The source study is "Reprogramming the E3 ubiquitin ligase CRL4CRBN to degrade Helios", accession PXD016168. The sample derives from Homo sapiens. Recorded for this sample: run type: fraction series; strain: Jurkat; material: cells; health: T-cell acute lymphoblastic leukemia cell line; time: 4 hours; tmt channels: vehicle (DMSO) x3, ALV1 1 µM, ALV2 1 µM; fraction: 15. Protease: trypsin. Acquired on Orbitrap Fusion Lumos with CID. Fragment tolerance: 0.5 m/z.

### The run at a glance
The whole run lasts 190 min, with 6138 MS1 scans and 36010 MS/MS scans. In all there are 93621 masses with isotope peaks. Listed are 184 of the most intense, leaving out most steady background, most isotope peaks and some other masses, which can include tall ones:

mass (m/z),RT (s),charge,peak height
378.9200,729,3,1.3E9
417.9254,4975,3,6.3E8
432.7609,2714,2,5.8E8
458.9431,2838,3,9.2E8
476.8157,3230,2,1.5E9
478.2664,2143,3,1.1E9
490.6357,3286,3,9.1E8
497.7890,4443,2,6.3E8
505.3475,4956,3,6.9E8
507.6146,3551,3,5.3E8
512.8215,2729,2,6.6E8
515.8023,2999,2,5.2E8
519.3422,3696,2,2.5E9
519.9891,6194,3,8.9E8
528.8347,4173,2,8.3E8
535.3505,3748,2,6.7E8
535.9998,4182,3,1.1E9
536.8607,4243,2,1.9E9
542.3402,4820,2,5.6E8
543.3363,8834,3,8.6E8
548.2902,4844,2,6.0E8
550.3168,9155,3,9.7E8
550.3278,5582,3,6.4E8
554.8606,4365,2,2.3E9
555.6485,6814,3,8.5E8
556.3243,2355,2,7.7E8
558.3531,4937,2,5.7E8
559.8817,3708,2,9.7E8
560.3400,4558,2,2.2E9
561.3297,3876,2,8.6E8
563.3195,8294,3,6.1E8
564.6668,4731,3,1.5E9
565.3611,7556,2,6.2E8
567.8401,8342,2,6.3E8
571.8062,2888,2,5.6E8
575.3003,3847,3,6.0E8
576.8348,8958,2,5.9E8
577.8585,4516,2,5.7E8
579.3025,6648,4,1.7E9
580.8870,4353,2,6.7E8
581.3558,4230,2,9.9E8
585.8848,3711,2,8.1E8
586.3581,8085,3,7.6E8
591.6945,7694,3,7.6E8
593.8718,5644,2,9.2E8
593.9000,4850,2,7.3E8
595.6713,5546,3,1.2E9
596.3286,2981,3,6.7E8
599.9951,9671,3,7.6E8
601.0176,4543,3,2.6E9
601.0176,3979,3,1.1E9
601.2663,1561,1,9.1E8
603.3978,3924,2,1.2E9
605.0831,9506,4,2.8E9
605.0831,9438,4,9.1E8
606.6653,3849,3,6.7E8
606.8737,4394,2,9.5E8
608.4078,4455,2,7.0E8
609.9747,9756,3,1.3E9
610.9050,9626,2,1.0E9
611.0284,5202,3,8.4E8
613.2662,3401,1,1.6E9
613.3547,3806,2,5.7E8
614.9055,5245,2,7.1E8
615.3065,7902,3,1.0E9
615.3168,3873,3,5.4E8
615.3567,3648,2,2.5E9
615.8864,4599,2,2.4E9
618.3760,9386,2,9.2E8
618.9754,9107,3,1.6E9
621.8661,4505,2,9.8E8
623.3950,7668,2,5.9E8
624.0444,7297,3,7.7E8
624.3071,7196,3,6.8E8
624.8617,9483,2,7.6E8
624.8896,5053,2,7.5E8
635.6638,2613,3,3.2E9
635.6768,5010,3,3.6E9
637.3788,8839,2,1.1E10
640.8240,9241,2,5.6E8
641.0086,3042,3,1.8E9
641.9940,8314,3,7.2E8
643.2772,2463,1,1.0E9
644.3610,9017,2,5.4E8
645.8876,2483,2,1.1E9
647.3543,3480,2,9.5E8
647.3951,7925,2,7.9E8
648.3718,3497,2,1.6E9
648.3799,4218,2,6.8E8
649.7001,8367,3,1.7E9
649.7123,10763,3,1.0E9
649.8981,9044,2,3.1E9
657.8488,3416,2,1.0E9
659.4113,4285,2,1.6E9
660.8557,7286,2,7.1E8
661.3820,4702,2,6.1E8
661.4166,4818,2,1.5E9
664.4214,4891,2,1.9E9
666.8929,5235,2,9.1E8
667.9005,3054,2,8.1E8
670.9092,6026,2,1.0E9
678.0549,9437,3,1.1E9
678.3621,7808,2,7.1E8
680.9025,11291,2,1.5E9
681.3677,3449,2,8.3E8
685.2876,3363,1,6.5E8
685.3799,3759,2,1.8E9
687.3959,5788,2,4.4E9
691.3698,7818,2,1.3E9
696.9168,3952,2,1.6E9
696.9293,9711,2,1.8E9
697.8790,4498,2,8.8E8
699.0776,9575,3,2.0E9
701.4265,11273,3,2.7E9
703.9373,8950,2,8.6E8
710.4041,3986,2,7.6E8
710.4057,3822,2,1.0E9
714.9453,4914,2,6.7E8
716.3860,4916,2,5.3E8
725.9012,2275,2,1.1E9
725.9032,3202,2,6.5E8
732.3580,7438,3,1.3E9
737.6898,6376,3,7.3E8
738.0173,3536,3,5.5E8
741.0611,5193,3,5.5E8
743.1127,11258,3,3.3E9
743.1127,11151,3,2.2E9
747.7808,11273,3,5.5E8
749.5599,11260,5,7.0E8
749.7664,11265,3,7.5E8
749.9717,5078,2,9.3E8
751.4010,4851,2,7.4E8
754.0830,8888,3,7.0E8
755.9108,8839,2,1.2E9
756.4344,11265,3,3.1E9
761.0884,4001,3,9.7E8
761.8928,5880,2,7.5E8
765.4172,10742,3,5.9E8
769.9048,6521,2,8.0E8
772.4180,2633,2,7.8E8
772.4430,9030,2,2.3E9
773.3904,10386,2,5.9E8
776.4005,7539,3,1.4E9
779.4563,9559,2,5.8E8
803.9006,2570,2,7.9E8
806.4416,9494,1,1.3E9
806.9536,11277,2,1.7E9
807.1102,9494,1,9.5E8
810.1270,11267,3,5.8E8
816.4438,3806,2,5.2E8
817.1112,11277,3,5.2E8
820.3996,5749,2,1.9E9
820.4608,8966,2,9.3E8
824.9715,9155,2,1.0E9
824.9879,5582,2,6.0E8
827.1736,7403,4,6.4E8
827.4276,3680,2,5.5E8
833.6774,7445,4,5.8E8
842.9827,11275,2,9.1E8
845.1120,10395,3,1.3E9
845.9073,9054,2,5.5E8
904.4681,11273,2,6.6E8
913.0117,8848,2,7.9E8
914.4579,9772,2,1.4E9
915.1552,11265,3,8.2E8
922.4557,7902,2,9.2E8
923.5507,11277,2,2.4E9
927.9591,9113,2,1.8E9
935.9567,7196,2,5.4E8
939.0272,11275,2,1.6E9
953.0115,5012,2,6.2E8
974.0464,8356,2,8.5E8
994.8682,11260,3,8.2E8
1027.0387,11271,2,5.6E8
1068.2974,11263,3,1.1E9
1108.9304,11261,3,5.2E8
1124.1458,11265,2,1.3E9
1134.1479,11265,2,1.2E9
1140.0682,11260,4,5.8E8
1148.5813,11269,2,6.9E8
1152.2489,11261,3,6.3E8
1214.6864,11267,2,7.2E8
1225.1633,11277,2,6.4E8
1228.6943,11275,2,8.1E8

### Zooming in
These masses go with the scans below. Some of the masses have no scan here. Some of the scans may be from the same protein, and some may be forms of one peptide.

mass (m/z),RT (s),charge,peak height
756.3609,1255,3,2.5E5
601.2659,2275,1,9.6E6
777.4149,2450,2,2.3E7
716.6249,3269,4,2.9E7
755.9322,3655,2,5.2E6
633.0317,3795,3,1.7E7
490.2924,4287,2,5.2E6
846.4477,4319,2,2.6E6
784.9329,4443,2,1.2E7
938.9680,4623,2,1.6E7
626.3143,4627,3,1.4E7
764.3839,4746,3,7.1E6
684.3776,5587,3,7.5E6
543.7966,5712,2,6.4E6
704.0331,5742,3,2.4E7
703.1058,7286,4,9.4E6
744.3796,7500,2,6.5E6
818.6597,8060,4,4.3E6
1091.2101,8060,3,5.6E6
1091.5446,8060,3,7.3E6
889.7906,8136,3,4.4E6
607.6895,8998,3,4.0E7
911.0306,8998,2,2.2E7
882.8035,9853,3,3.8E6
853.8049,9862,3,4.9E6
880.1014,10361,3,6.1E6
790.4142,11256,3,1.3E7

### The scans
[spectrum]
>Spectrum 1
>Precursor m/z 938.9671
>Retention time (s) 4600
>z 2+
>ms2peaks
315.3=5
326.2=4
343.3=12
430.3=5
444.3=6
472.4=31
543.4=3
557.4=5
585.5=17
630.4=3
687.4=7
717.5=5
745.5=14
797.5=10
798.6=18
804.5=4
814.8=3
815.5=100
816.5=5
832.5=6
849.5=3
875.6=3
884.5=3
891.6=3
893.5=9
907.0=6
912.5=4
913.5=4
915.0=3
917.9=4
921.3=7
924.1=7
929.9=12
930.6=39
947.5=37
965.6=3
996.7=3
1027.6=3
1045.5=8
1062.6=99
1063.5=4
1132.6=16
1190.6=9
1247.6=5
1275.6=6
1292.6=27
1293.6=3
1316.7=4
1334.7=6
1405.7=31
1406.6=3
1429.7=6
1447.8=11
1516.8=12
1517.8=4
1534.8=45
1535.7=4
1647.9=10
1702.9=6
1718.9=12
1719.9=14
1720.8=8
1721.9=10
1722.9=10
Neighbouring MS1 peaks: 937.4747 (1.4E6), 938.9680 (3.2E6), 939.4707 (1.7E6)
Best match: [+229.1629]-LELC[+57.0215]SDDQGSLSPAR, 99%
Annotation: [(315.3, "a1"), (326.2, "y3-NH3"), (343.3, "y3 or b1"), (430.3, "y4"), (444.3, "a2"), (472.4, "b2"), (543.4, "y5"), (557.4, "a3"), (585.5, "b3"), (630.4, "y6"), (687.4, "y7"), (717.5, "a4"), (745.5, "b4"), (797.5, "y8-H2O"), (798.6, "y8-NH3"), (804.5, "a5"), (815.5, "y8"), (816.5, "y8+i"), (832.5, "b5"), (912.5, "y9-H2O"), (913.5, "y9-NH3"), (929.9, "parent-H2O^2"), (930.6, "y9"), (947.5, "b6"), (1027.6, "y10-H2O"), (1045.5, "y10"), (1062.6, "b7"), (1063.5, "b7+i"), (1132.6, "y11"), (1190.6, "b8"), (1247.6, "b9"), (1275.6, "y12-NH3"), (1292.6, "y12"), (1293.6, "y12+i"), (1316.7, "b10-H2O"), (1334.7, "b10"), (1405.7, "y13"), (1406.6, "y13+i"), (1429.7, "b11-H2O"), (1447.8, "b11"), (1516.8, "b12-H2O or y14-H2O"), (1534.8, "y14"), (1535.7, "y14+i"), (1702.9, "b14")]

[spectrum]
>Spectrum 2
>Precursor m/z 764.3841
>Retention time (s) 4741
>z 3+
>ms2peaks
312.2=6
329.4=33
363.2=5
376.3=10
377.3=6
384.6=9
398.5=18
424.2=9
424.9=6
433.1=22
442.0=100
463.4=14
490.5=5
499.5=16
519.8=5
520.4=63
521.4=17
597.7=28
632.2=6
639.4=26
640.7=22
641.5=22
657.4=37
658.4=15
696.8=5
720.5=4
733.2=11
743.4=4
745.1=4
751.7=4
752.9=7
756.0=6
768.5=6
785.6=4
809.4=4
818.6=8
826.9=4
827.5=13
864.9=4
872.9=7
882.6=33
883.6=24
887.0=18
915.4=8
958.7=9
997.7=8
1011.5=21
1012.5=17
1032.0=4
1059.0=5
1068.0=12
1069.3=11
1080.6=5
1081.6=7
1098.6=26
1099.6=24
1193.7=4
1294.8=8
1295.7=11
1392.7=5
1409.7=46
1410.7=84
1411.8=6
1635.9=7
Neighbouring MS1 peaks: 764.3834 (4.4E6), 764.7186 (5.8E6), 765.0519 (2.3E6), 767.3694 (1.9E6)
Best match: [+229.1629]-FFDENESPVDPQHGSK[+229.1629], 99%
Annotation: [(329.4, "y4^2"), (376.3, "y1"), (377.3, "b1"), (442.0, "y6^2 or b5^2"), (463.4, "y2"), (499.5, "y7^2"), (520.4, "y3"), (521.4, "y3+i"), (597.7, "y9^2"), (640.7, "y10^2"), (657.4, "y4"), (658.4, "y4+i"), (745.1, "b11-H2O^2"), (785.6, "y5"), (826.9, "y13^2"), (882.6, "y6"), (883.6, "y6+i"), (915.4, "b14^2"), (958.7, "b15^2"), (997.7, "y7"), (1011.5, "b6"), (1080.6, "b7-H2O"), (1081.6, "b7-NH3"), (1098.6, "b7"), (1193.7, "y9"), (1294.8, "b9"), (1409.7, "b10 or y11"), (1635.9, "y13-NH3")]

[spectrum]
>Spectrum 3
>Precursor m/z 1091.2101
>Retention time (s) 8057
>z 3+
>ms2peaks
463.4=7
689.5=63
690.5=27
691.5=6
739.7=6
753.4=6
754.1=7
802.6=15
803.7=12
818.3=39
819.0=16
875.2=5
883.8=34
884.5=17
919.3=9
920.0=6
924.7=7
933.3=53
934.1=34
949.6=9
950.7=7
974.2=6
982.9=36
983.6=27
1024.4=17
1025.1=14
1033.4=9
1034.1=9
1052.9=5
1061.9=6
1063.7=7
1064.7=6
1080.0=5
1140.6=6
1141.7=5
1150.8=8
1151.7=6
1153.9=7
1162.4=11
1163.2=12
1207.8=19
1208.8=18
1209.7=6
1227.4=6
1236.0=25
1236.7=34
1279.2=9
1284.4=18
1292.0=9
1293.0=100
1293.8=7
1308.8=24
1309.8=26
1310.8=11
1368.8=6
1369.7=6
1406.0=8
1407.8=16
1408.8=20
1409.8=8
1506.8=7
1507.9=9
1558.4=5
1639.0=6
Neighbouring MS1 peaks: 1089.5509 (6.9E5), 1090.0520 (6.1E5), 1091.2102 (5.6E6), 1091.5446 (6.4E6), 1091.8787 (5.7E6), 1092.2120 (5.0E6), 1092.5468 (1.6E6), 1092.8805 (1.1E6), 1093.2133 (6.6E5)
Best match: [+229.1629]-YSINSC[+57.0215]SVNGGHEMVVTGSNFLPESK[+229.1629], 99%
Annotation: [(463.4, "y2"), (689.5, "y4"), (753.4, "b12^2"), (802.6, "y5"), (818.3, "b13^2"), (883.8, "b14^2"), (933.3, "b15^2"), (949.6, "y6"), (950.7, "y6+i"), (982.9, "b16^2"), (1033.4, "b17^2"), (1063.7, "y7"), (1140.6, "b8"), (1141.7, "b8+i"), (1150.8, "y8"), (1151.7, "y8+i"), (1162.4, "b20^2"), (1207.8, "y9"), (1236.0, "b21^2"), (1236.7, "b9-H2O"), (1292.0, "b22^2"), (1308.8, "y10"), (1368.8, "b11"), (1369.7, "b11+i"), (1407.8, "y11"), (1506.8, "y12")]

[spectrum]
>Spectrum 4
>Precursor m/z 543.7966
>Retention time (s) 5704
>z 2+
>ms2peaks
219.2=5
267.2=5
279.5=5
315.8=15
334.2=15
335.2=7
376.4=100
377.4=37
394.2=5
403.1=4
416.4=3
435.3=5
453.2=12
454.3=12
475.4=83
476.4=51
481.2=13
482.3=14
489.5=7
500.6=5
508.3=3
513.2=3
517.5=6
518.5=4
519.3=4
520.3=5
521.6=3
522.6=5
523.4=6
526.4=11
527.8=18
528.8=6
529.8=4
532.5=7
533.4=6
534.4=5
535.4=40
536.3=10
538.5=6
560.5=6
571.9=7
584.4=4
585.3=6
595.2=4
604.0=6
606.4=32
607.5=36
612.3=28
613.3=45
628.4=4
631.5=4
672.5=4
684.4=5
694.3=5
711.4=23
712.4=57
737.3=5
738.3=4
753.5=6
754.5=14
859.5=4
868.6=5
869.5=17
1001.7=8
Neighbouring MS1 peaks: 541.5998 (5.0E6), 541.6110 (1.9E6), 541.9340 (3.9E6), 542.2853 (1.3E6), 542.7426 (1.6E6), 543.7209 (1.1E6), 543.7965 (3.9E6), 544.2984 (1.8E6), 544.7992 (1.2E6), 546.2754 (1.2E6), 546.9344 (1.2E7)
Best match: FADFMVK[+229.1629], 95%
Annotation: [(219.2, "b2"), (334.2, "b3"), (376.4, "y1"), (377.4, "y1+i"), (453.2, "a4"), (475.4, "y2"), (481.2, "b4"), (584.4, "a5"), (606.4, "y3"), (612.3, "b5"), (711.4, "b6"), (753.5, "y4"), (868.6, "y5")]

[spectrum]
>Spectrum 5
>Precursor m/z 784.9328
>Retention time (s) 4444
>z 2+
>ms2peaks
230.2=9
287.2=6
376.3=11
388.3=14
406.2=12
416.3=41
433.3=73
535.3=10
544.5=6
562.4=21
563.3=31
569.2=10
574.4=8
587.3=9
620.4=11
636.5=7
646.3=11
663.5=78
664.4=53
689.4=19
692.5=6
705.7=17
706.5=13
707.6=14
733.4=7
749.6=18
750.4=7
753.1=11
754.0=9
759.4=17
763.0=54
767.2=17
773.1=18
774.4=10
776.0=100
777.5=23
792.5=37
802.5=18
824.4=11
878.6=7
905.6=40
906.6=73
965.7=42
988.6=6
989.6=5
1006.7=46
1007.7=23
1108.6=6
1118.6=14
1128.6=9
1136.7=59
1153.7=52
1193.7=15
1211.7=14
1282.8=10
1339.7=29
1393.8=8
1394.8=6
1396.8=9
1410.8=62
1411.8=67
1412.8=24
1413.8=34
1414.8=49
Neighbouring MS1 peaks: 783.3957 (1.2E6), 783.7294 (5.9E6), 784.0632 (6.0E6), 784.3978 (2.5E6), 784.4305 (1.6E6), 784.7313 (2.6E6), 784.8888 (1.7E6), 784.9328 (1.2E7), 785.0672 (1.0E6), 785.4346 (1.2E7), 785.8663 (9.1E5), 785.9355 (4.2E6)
Best match: [+229.1629]-GEFTIETEGK[+229.1629], 99%
Annotation: [(287.2, "b1"), (376.3, "y1"), (388.3, "a2"), (416.3, "b2"), (433.3, "y2"), (535.3, "a3"), (544.5, "y3-H2O"), (562.4, "y3"), (563.3, "b3"), (636.5, "a4"), (646.3, "b4-H2O or y4-NH3"), (663.5, "y4"), (759.4, "b5-H2O"), (774.4, "y5-H2O"), (776.0, "parent-H2O^2"), (777.5, "b5"), (792.5, "y5"), (878.6, "a6"), (905.6, "y6"), (906.6, "b6"), (988.6, "y7-H2O"), (1006.7, "y7"), (1108.6, "a8"), (1118.6, "b8-H2O"), (1136.7, "b8"), (1153.7, "y8"), (1193.7, "b9"), (1282.8, "y9")]

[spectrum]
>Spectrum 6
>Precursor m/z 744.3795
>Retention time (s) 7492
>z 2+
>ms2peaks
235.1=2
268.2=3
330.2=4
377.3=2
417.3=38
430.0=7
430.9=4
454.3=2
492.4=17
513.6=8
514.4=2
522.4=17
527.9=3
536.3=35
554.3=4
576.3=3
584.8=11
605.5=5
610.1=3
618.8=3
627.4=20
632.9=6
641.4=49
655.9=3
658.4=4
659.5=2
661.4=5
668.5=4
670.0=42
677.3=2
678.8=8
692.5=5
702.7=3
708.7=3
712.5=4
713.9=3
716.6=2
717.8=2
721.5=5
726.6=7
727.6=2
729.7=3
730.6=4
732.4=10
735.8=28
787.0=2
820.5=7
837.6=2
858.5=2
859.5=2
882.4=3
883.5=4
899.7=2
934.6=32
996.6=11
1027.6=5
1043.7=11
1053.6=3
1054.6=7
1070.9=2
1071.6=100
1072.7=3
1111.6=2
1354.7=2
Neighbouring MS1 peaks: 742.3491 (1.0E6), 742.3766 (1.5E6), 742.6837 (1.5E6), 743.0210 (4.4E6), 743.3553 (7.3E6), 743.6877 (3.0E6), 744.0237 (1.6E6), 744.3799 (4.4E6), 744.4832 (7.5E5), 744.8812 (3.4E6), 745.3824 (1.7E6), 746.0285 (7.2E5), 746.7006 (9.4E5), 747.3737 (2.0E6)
Best match: [+229.1629]-FDLSQNHPLGM, 99%
Annotation: [(377.3, "b1"), (417.3, "y4"), (492.4, "b2"), (536.3, "b7^2"), (554.3, "y5"), (584.8, "b8^2"), (605.5, "b3"), (641.4, "b9^2"), (668.5, "y6"), (670.0, "b10^2"), (692.5, "b4"), (735.8, "parent-H2O^2"), (820.5, "b5"), (883.5, "y8"), (934.6, "b6"), (996.6, "y9"), (1043.7, "a7"), (1053.6, "b7-H2O"), (1054.6, "b7-NH3"), (1071.6, "b7"), (1072.7, "b7+i"), (1111.6, "y10")]

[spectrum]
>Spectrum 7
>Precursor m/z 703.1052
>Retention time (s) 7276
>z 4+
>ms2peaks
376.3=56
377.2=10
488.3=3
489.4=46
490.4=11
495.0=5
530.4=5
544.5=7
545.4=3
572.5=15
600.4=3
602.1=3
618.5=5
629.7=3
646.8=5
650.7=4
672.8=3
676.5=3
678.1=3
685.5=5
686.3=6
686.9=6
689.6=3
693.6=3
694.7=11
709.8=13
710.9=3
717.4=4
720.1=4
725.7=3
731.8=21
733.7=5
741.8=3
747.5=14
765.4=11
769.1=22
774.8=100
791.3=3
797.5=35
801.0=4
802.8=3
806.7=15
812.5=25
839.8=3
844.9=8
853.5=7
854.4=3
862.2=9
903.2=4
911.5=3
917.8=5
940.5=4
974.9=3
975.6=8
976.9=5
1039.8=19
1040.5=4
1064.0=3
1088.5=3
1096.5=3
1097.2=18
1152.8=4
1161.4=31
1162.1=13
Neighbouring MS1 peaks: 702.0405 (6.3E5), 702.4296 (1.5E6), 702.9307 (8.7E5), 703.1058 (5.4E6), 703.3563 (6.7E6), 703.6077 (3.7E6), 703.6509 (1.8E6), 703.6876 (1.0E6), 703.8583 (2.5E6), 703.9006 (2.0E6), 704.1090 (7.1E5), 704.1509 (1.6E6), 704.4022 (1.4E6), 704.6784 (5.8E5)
Best match: YPDSHQLFVGNLPHDIDENELK[+229.1629], 99%
Annotation: [(376.3, "y1 or b3"), (489.4, "y2"), (490.4, "y2+i"), (618.5, "y3"), (686.3, "b12^2"), (774.8, "b20^3"), (812.5, "y19^3 or b21^3"), (862.2, "y13^2"), (911.5, "y14^2"), (1039.8, "b18^2"), (1161.4, "b20^2")]

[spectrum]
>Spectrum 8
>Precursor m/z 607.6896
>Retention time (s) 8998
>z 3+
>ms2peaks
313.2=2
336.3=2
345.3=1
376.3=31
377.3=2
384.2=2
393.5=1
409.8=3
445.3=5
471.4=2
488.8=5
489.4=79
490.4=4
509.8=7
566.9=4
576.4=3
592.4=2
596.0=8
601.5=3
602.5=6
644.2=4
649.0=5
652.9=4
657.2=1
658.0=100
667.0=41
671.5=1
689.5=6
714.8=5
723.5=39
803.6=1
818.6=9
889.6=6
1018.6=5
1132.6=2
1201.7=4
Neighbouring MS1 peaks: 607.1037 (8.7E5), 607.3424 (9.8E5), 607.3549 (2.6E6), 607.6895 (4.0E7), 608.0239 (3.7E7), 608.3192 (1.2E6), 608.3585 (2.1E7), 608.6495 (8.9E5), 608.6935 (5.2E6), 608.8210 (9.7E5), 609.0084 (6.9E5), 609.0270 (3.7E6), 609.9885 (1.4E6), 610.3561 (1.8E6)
Best match: [+229.1629]-FAQLEAENSILK[+229.1629], 99%
Annotation: [(376.3, "y1"), (409.8, "b5^2"), (445.3, "b6^2"), (489.4, "y2"), (490.4, "y2+i"), (509.8, "b7^2"), (576.4, "b3"), (601.5, "b9-H2O^2"), (602.5, "y3"), (658.0, "b10-H2O^2"), (667.0, "b10^2"), (803.6, "y5"), (818.6, "b5"), (889.6, "b6"), (1018.6, "b7"), (1201.7, "b9-H2O")]

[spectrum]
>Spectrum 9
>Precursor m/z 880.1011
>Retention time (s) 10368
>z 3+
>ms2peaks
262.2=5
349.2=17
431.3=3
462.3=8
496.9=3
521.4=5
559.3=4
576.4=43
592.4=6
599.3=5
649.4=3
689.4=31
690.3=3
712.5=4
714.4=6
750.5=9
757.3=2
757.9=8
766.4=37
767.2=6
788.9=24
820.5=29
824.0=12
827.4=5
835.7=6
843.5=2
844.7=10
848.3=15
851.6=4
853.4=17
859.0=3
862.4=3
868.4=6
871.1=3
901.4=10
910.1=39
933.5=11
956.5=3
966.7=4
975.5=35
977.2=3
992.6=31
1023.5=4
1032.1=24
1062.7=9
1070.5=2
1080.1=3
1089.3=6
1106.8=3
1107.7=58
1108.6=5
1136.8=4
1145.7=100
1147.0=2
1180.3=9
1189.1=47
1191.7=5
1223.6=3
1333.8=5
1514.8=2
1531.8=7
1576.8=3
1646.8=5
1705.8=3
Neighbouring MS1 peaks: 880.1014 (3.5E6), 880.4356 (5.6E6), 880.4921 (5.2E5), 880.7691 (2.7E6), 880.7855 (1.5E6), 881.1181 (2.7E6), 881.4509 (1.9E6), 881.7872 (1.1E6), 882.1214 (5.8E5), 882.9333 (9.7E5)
Best match: [+229.1629]-SGFAGTEIDPENEELMLNISSR, 99%
Annotation: [(262.2, "y2"), (349.2, "y3"), (462.3, "y4"), (521.4, "b3"), (559.3, "y5-NH3"), (576.4, "y5"), (592.4, "b4"), (649.4, "b5"), (689.4, "y6"), (690.3, "y6+i"), (750.5, "b6"), (766.4, "y13^2"), (788.9, "b13^2"), (820.5, "y7"), (824.0, "y14^2"), (844.7, "b14-H2O^2"), (853.4, "b14^2"), (901.4, "b15-H2O^2 or b15-NH3^2"), (910.1, "b15^2"), (933.5, "y8"), (975.5, "b16^2"), (992.6, "b8"), (1032.1, "b17^2"), (1062.7, "y9"), (1080.1, "b18-H2O^2"), (1089.3, "b18^2"), (1107.7, "b9"), (1108.6, "b9+i"), (1136.8, "b19-H2O^2"), (1145.7, "b19^2"), (1180.3, "b20-H2O^2"), (1189.1, "b20^2"), (1191.7, "y10"), (1223.6, "b21-H2O^2"), (1333.8, "b11"), (1514.8, "y13-NH3"), (1531.8, "y13"), (1576.8, "b13"), (1646.8, "y14"), (1705.8, "b14")]

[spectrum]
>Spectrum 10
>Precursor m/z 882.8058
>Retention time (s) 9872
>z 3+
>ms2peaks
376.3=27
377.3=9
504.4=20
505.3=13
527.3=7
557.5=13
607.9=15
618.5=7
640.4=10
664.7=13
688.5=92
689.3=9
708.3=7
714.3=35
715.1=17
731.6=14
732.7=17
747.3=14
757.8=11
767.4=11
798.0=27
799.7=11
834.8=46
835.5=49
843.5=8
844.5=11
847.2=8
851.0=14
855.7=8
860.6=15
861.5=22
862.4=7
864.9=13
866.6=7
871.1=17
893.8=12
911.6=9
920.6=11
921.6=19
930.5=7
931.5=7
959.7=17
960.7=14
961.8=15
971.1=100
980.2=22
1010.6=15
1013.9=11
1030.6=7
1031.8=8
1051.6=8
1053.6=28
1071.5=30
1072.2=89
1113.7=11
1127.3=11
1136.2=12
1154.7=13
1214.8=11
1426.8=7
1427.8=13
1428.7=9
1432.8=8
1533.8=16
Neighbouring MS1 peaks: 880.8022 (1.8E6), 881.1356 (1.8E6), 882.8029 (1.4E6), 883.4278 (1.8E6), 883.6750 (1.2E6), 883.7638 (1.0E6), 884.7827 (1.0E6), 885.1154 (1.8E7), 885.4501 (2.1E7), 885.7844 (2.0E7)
Best match: [+229.1629]-YYELIVN[+0.9840]GSYTPQTVPTGGK[+229.1629], 95%
Annotation: [(376.3, "y1"), (377.3, "y1+i"), (557.5, "y9^2"), (607.9, "y10^2"), (688.5, "y5"), (767.4, "b11^2"), (871.1, "b13-H2O^2"), (911.6, "b5"), (921.6, "b14-H2O^2"), (930.5, "b14^2"), (971.1, "b15-H2O^2"), (980.2, "b15^2"), (1010.6, "b6"), (1113.7, "y9"), (1127.3, "b19-H2O^2"), (1136.2, "b19^2"), (1154.7, "a8"), (1214.8, "y10"), (1432.8, "b10"), (1533.8, "b11")]

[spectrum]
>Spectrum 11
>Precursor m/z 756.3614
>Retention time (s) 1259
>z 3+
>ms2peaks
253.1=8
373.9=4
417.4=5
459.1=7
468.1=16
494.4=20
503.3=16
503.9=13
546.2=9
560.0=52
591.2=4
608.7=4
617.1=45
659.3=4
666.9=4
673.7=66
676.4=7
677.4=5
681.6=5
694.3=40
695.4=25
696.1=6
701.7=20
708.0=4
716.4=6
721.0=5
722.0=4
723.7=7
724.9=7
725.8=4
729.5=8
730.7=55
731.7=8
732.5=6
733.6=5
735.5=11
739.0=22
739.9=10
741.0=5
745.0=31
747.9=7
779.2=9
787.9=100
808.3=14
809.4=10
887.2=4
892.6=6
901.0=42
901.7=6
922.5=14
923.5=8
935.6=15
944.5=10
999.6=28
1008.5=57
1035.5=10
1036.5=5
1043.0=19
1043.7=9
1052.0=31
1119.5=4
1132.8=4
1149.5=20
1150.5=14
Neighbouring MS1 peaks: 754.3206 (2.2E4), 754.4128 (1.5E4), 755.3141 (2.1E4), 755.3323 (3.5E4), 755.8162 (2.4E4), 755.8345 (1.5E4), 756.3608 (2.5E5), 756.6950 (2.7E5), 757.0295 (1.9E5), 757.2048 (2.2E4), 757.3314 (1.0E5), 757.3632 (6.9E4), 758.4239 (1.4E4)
Best match: [+229.1629]-HHNQSTAINLNNPESQSM[+15.9949], 99%
Annotation: [(253.1, "y2"), (373.9, "b4^2"), (417.4, "b5^2"), (468.1, "y4"), (503.3, "b7^2"), (560.0, "b8^2"), (617.1, "b9^2"), (673.7, "b10^2"), (676.4, "y6-H2O"), (694.3, "y6"), (701.7, "b17^3"), (730.7, "b11^2"), (787.9, "b12^2"), (808.3, "y7"), (901.0, "b14^2"), (922.5, "y8"), (923.5, "y8+i"), (1008.5, "b16^2"), (1035.5, "y9"), (1036.5, "y9+i"), (1149.5, "y10"), (1150.5, "y10+i")]

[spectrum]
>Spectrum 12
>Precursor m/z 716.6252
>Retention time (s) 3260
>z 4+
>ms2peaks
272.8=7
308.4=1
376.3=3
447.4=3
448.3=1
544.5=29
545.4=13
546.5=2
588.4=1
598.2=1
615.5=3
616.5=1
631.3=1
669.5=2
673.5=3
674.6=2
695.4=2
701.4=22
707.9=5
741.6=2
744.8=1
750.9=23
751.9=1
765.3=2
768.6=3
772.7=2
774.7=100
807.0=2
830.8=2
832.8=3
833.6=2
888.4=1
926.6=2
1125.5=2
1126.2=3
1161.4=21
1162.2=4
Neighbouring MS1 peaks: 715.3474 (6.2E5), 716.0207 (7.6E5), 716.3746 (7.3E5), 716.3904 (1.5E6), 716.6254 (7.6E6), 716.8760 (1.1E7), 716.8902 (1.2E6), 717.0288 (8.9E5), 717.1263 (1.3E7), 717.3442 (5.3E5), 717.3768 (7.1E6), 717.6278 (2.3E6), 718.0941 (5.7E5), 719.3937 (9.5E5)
Best match: [+229.1629]-MK[+229.1629]LPEHPEGGEPEDDEAPAK[+229.1629], 90%
Annotation: [(272.8, "y3^2"), (376.3, "y1"), (447.4, "y2"), (448.3, "y2+i"), (544.5, "y3"), (545.4, "y3+i"), (615.5, "y4"), (616.5, "y4+i"), (701.4, "b2-NH3"), (832.8, "b11^2")]

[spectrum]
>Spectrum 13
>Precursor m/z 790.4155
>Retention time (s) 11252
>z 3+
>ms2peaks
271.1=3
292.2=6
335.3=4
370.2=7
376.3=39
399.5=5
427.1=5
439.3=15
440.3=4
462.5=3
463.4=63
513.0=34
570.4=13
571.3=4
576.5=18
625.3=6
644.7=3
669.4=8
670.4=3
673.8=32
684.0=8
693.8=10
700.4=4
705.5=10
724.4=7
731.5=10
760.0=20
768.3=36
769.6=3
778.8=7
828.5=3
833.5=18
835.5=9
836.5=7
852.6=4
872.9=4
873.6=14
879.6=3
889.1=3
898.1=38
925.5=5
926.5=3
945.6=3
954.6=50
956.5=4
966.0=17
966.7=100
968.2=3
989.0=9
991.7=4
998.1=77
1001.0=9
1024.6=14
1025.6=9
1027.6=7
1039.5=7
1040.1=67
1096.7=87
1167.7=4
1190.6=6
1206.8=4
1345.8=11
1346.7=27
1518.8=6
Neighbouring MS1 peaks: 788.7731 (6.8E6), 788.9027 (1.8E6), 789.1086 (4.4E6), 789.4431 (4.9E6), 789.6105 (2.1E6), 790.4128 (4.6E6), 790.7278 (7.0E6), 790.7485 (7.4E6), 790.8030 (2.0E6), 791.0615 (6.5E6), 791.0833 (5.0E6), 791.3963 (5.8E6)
Best match: [+229.1629]-GGPEVQQVPAGERPLWFIC[+57.0215], 90%
Annotation: [(292.2, "y2"), (439.3, "y3"), (440.3, "y3+i"), (463.4, "b7^2"), (513.0, "b8^2"), (570.4, "b4"), (571.3, "b4+i"), (669.4, "b5"), (670.4, "b5+i"), (673.8, "y11^2"), (768.3, "b13^2"), (835.5, "y6"), (925.5, "b7"), (926.5, "b7+i"), (966.0, "b16^2"), (991.7, "y7"), (1024.6, "b8"), (1025.6, "b8+i"), (1039.5, "b17^2"), (1345.8, "y11")]

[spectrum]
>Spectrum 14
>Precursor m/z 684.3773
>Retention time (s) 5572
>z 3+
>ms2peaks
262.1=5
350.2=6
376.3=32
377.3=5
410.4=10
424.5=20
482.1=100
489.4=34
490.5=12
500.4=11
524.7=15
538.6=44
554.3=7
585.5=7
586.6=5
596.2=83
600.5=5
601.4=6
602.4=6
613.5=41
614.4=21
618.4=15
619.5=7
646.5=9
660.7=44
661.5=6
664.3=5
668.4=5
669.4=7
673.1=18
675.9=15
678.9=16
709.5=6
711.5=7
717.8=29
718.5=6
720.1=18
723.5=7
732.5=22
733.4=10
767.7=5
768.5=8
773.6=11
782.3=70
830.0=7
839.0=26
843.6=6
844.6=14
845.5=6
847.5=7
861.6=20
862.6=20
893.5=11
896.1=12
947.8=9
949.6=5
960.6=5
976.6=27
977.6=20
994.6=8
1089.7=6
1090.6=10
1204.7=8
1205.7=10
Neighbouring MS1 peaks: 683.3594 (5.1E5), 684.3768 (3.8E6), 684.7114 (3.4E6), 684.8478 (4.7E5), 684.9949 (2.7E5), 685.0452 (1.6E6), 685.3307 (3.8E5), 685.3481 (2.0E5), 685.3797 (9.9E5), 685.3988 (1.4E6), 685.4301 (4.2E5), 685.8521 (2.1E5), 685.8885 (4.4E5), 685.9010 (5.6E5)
Relative to scan 7, this peptide measures about 758.28 Da lighter. Recurring here: that scan's y2 and y3. Moved by the same mass, divided by the ion's charge: scan 7's b18^2 to 660.7 (b10^2 here), b20^2 to 782.3 (b12^2 here).
Best match: [+229.1629]-VGNLPHDIDENELK[+229.1629], 99%
Annotation: [(376.3, "y1"), (377.3, "y1+i"), (424.5, "b6^2"), (482.1, "b7^2"), (489.4, "y2"), (490.5, "y2+i"), (500.4, "b3"), (538.6, "b8^2"), (596.2, "b9^2"), (601.4, "y3-NH3"), (613.5, "b4"), (614.4, "b4+i"), (618.4, "y3"), (619.5, "y3+i"), (660.7, "b10^2"), (717.8, "b11^2"), (720.1, "y10^2"), (732.5, "y4"), (733.4, "y4+i"), (782.3, "b12^2"), (843.6, "y5-H2O"), (844.6, "y5-NH3"), (845.5, "y5-NH3+i"), (847.5, "b6"), (861.6, "y5"), (976.6, "y6"), (977.6, "y6+i"), (1089.7, "y7"), (1204.7, "y8")]

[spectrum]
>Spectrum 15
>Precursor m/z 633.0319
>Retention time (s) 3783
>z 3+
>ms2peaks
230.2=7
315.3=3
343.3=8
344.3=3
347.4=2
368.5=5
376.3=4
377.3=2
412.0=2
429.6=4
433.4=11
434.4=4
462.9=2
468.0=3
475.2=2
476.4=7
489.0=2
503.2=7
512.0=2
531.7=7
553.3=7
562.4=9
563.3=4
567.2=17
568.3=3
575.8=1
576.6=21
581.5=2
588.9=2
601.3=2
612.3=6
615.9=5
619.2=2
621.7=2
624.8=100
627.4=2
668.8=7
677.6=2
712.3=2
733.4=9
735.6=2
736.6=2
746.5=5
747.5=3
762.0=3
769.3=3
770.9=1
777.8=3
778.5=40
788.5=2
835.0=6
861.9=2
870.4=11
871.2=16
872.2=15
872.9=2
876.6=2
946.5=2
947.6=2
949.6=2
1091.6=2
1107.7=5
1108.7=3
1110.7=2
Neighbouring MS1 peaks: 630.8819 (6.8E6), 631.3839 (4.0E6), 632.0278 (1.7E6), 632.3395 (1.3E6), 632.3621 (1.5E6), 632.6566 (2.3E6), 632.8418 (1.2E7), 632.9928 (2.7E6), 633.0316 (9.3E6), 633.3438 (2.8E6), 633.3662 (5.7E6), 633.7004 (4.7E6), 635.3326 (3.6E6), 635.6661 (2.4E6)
Best match: [+229.1629]-LPPREEAELAEGK[+229.1629], 99%
Annotation: [(315.3, "a1"), (343.3, "b1"), (376.3, "y1"), (433.4, "y2"), (434.4, "y2+i"), (476.4, "b6^2"), (562.4, "y3"), (563.3, "y3+i"), (567.2, "b8-H2O^2"), (576.6, "b8^2"), (624.8, "b9-NH3^2"), (733.4, "b11^2"), (746.5, "y5"), (747.5, "y5+i")]

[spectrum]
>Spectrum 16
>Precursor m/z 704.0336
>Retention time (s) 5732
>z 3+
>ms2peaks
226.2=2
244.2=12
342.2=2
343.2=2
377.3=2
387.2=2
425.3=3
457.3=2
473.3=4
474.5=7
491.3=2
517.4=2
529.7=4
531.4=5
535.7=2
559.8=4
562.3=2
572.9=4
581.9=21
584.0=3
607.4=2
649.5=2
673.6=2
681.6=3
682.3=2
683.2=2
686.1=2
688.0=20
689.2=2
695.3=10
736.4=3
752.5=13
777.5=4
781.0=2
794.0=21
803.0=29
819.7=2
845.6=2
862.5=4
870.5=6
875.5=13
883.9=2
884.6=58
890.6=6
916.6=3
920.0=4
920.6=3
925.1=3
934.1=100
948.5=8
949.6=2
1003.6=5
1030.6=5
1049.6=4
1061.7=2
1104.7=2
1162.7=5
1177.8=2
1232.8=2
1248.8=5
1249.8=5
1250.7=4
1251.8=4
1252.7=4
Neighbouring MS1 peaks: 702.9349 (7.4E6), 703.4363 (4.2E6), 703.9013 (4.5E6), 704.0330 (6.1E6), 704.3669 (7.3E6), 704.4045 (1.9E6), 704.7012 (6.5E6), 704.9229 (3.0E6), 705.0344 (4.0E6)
Best match: unknown

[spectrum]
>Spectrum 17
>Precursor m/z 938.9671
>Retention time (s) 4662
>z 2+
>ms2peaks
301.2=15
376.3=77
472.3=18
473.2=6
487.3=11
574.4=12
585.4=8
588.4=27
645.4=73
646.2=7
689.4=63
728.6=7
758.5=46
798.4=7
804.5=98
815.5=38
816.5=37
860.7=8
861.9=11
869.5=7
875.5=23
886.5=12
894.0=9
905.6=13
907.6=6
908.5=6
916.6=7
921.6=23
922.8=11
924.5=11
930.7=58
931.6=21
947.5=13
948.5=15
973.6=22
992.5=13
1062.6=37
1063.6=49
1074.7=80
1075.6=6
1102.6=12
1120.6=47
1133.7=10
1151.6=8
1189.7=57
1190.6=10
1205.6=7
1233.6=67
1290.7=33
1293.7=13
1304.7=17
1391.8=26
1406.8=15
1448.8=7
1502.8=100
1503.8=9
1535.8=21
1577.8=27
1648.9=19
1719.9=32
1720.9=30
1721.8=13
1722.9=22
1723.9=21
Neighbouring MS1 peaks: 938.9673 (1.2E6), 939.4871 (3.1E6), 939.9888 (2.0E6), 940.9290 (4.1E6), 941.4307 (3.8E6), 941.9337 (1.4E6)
Same precursor as scan 1. Shared peaks include scan 1's b2, b3, b6, b7 and y8.
Best match: [+229.1629]-LELC[+57.0215]SDDQGSLSPAR, 90%
Annotation: [(472.3, "b2"), (473.2, "b2+i"), (585.4, "b3"), (728.6, "b4-NH3"), (798.4, "y8-NH3"), (804.5, "a5"), (815.5, "y8"), (947.5, "b6"), (1062.6, "b7")]

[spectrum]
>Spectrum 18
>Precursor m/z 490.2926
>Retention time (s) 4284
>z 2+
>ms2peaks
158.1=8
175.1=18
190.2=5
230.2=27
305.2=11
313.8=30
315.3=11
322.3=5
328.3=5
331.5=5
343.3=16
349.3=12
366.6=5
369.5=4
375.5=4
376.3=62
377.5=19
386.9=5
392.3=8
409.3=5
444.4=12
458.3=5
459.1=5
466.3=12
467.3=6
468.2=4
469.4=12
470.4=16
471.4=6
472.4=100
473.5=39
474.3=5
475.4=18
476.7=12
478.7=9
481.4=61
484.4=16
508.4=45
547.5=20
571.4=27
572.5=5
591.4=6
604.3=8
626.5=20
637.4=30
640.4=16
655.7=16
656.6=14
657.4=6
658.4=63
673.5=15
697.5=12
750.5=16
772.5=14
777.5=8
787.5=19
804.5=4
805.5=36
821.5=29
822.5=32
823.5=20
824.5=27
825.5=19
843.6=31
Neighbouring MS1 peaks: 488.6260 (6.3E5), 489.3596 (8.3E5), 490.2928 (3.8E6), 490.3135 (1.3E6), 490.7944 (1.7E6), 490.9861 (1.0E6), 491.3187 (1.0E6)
Best match: no peptide assigned

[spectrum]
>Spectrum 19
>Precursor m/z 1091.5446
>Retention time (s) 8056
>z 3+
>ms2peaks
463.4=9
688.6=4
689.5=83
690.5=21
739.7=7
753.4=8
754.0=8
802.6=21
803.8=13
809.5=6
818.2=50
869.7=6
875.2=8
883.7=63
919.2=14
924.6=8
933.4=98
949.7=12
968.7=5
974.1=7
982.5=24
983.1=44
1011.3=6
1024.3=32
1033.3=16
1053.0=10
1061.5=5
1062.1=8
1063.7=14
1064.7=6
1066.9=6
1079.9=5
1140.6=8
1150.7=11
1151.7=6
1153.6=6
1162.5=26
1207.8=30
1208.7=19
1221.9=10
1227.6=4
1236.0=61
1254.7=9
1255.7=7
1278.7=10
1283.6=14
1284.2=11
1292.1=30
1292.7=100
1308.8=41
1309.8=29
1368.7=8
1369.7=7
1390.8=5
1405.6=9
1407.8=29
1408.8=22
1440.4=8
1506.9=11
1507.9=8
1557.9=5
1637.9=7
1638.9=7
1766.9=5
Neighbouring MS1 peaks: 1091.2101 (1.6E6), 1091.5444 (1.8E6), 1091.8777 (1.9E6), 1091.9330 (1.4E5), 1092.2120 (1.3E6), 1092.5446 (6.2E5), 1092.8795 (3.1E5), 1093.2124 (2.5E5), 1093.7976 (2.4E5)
Best match: [+229.1629]-YSINSC[+57.0215]SVN[+0.9840]GGHEMVVTGSNFLPESK[+229.1629], 50%; alternatively [+229.1629]-YSINSC[+57.0215]SVNGGHEMVVTGSNFLPESK[+229.1629] isolated at M+1, 25%; alternatively [+229.1629]-YSINSC[+57.0215]SVNGGHEMVVTGSN[+0.9840]FLPESK[+229.1629], 15%
The extra dalton could be deamidation or an isotope peak.
Annotation for the leading candidate: [(463.4, "y2"), (689.5, "y4"), (802.6, "y5"), (803.8, "y5+i"), (809.5, "b13-H2O^2"), (818.2, "b13^2"), (883.7, "b14^2 or y14^2"), (924.6, "b15-H2O^2"), (933.4, "b15^2"), (949.7, "y6"), (974.1, "b16-H2O^2"), (983.1, "b16^2"), (1062.1, "b18^2"), (1063.7, "y7"), (1064.7, "y7+i"), (1140.6, "b8"), (1150.7, "y8"), (1151.7, "y8+i"), (1153.6, "b20-H2O^2"), (1162.5, "b20^2"), (1207.8, "y9"), (1208.7, "y9+i"), (1236.0, "b21^2"), (1283.6, "y22^2 or b22-H2O^2"), (1292.7, "b22^2"), (1308.8, "y10"), (1309.8, "y10+i"), (1369.7, "b11"), (1390.8, "y11-NH3"), (1405.6, "b24^2"), (1407.8, "y11"), (1408.8, "y11+i"), (1440.4, "b25-H2O^2"), (1506.9, "y12 or b12"), (1637.9, "y13"), (1638.9, "y13+i")]

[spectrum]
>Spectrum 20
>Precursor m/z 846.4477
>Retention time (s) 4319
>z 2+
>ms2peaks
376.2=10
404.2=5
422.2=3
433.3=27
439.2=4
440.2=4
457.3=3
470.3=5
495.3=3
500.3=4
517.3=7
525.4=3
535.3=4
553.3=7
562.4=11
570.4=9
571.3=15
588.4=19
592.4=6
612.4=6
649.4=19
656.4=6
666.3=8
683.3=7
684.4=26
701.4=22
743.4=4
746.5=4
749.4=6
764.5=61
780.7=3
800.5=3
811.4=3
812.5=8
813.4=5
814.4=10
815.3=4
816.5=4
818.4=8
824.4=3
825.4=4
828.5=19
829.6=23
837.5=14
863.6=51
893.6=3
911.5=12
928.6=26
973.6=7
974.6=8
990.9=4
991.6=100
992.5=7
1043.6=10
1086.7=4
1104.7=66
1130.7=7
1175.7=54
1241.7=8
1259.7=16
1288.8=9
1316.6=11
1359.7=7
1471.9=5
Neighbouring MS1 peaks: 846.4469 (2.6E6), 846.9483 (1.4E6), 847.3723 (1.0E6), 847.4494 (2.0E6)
Best match: MSNALAIQVDSEGK[+229.1629], 99%
Annotation: [(376.2, "a4 or y1"), (404.2, "b4"), (433.3, "y2"), (500.3, "b5-NH3"), (517.3, "b5"), (562.4, "y3"), (570.4, "b6-H2O"), (571.3, "b6-NH3"), (588.4, "b6"), (649.4, "y4"), (684.4, "b7-NH3"), (701.4, "b7"), (746.5, "y5-H2O"), (764.5, "y5"), (811.4, "b8-H2O"), (812.5, "b8-NH3"), (813.4, "b8-NH3+i"), (829.6, "b8"), (837.5, "parent-H2O^2"), (863.6, "y6"), (911.5, "b9-NH3"), (928.6, "b9"), (973.6, "y7-H2O"), (974.6, "y7-NH3"), (991.6, "y7"), (992.5, "y7+i"), (1043.6, "b10"), (1086.7, "y8-H2O"), (1104.7, "y8"), (1130.7, "b11"), (1175.7, "y9"), (1241.7, "b12-H2O"), (1259.7, "b12"), (1288.8, "y10"), (1316.6, "b13"), (1359.7, "y11")]

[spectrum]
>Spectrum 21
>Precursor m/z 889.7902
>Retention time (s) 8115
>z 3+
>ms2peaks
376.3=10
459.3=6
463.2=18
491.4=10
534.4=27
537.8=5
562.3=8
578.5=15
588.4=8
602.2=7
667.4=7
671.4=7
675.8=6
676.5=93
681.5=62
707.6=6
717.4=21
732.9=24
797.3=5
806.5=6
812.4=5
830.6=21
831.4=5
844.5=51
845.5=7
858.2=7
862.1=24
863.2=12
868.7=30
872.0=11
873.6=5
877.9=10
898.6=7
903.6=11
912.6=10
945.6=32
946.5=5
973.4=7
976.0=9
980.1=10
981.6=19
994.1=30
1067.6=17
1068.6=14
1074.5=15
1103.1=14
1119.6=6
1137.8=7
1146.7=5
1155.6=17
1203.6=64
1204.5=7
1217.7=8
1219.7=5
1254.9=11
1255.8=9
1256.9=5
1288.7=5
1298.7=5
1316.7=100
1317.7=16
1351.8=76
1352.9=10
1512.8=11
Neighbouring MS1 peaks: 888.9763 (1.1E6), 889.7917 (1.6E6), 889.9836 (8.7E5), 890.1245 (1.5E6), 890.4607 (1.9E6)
Best match: [+229.1629]-SAAEELDEEIPVSSHYFASK[+229.1629], 99%
Annotation: [(376.3, "y1"), (459.3, "b3"), (463.2, "y2"), (491.4, "y6^2"), (534.4, "y3"), (537.8, "b8^2"), (578.5, "y8^2"), (588.4, "b4"), (667.4, "y10-H2O^2"), (676.5, "y10^2"), (681.5, "y4"), (707.6, "b11^2"), (717.4, "b5"), (732.9, "y11^2"), (812.4, "b6-H2O"), (830.6, "b6"), (831.4, "b6+i"), (844.5, "y5"), (845.5, "y5+i"), (862.1, "y13^2"), (903.6, "b15-H2O^2"), (912.6, "b15^2"), (945.6, "b7"), (946.5, "b7+i"), (976.0, "y15^2"), (981.6, "y6"), (994.1, "b16^2"), (1067.6, "b17^2"), (1068.6, "y7"), (1074.5, "b8"), (1103.1, "b18^2"), (1146.7, "b19^2"), (1155.6, "y8"), (1203.6, "b9"), (1204.5, "b9+i"), (1254.9, "y9"), (1255.8, "y9+i"), (1298.7, "b10-H2O"), (1316.7, "b10"), (1317.7, "b10+i"), (1351.8, "y10"), (1352.9, "y10+i"), (1512.8, "b12")]

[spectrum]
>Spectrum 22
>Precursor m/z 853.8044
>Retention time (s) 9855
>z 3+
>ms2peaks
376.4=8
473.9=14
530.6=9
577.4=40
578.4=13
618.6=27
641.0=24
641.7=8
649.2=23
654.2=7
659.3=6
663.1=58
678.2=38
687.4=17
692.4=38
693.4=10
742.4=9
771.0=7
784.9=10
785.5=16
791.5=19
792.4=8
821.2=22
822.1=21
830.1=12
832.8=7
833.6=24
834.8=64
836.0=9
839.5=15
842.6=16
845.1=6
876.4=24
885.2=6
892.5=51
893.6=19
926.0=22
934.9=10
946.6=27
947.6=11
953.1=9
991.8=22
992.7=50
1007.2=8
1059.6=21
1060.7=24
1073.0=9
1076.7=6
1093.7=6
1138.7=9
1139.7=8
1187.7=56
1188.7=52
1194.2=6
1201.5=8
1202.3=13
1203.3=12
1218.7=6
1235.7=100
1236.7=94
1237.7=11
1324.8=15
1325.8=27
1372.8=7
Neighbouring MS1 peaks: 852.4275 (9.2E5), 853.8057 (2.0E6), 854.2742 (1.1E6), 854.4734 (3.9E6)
Best match: [+229.1629]-WTTSQLLQHPFVTVDSNK[+229.1629], 99%
Annotation: [(376.4, "y1"), (473.9, "b6^2"), (577.4, "y3"), (578.4, "y3+i"), (618.6, "y9^2"), (663.1, "b9^2"), (692.4, "y4"), (693.4, "y4+i"), (784.9, "b11^2"), (791.5, "y5"), (792.4, "y5+i"), (833.6, "b5"), (834.8, "b12^2"), (885.2, "b13^2"), (892.5, "y6"), (893.6, "y6+i"), (934.9, "b14^2"), (946.6, "b6"), (947.6, "b6+i"), (991.8, "y7"), (1059.6, "b7"), (1073.0, "y17^2"), (1138.7, "y8"), (1139.7, "y8+i"), (1187.7, "b8"), (1188.7, "b8+i"), (1218.7, "y9-NH3"), (1235.7, "y9"), (1236.7, "y9+i"), (1324.8, "b9"), (1372.8, "y10")]

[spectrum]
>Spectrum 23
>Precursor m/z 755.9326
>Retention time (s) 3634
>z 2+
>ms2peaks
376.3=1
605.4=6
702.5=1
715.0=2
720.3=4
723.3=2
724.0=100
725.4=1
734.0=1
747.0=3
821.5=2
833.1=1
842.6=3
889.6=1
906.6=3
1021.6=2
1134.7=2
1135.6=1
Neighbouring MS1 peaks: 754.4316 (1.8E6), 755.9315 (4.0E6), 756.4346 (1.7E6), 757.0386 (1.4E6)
Best match: [+229.1629]-M[+15.9949]ISLTDTQK[+229.1629], 90%
Annotation: [(376.3, "y1"), (605.4, "y3"), (702.5, "y4-H2O"), (747.0, "parent-H2O^2"), (906.6, "b6"), (1021.6, "y7")]

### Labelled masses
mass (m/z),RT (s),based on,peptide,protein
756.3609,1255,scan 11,[+229.1629]-HHNQSTAINLNNPESQSM[+15.9949],EIF3A
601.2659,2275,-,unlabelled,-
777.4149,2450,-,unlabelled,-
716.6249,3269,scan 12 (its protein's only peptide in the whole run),[+229.1629]-MK[+229.1629]LPEHPEGGEPEDDEAPAK[+229.1629],LYAR (rests on one peptide)
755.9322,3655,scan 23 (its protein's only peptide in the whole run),[+229.1629]-M[+15.9949]ISLTDTQK[+229.1629],GOLT1B (rests on one peptide)
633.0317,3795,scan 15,[+229.1629]-LPPREEAELAEGK[+229.1629],SETD1A
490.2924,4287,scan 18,unlabelled,-
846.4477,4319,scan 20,MSNALAIQVDSEGK[+229.1629],SNW1
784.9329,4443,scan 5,[+229.1629]-GEFTIETEGK[+229.1629],GARS1
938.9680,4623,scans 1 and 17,[+229.1629]-LELC[+57.0215]SDDQGSLSPAR,NFATC3
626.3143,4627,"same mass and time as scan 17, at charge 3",[+229.1629]-LELC[+57.0215]SDDQGSLSPAR,NFATC3
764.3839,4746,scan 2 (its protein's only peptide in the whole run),[+229.1629]-FFDENESPVDPQHGSK[+229.1629],GOLM2 (rests on one peptide)
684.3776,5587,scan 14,[+229.1629]-VGNLPHDIDENELK[+229.1629],G3BP2
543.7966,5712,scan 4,FADFMVK[+229.1629],GARS1
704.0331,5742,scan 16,unlabelled,-
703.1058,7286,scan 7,YPDSHQLFVGNLPHDIDENELK[+229.1629],G3BP2
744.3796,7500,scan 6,[+229.1629]-FDLSQNHPLGM,FASN
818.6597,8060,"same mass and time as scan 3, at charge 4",[+229.1629]-YSINSC[+57.0215]SVNGGHEMVVTGSNFLPESK[+229.1629],NFATC3
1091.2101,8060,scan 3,[+229.1629]-YSINSC[+57.0215]SVNGGHEMVVTGSNFLPESK[+229.1629],NFATC3
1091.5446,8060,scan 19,[+229.1629]-YSINSC[+57.0215]SVN[+0.9840]GGHEMVVTGSNFLPESK[+229.1629] (uncertain),NFATC3
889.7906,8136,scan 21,[+229.1629]-SAAEELDEEIPVSSHYFASK[+229.1629],BLM
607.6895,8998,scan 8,[+229.1629]-FAQLEAENSILK[+229.1629],AKAP9
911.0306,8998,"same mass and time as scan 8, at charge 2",[+229.1629]-FAQLEAENSILK[+229.1629],AKAP9
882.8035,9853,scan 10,[+229.1629]-YYELIVN[+0.9840]GSYTPQTVPTGGK[+229.1629],SETD1A
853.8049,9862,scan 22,[+229.1629]-WTTSQLLQHPFVTVDSNK[+229.1629],SLK
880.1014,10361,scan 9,[+229.1629]-SGFAGTEIDPENEELMLNISSR,AKAP9
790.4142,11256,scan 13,[+229.1629]-GGPEVQQVPAGERPLWFIC[+57.0215],FASN

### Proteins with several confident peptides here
- Scans 1, 3, 17 and 19: 2 peptides of Nuclear factor of activated T-cells, cytoplasmic 3 (NFATC3, Q12968). These scans cover residues 355-369 and 605-630 of its 1075 residues.
- Scans 4 and 5: 2 peptides of Glycine--tRNA ligase (GARS1, P41250). These scans cover residues 198-204 and 538-547 of its 739 residues.
- Scans 6 and 13: 2 peptides of Fatty acid synthase (FASN, P49327). These scans cover residues 478-496 and 1772-1782 of its 2511 residues.
- Scans 7 and 14: 2 peptides of Ras GTPase-activating protein-binding protein 2 (G3BP2, Q9UN86). These scans cover residues 327-348 of its 482 residues.
- Scans 8 and 9: 2 peptides of A-kinase anchor protein 9 (AKAP9, Q99996). These scans cover residues 770-781 and 1828-1849 of its 3907 residues.
- Scans 10 and 15: 2 peptides of Histone-lysine N-methyltransferase SETD1A (SETD1A, O15047). These scans cover residues 179-198 and 771-783 of its 1707 residues.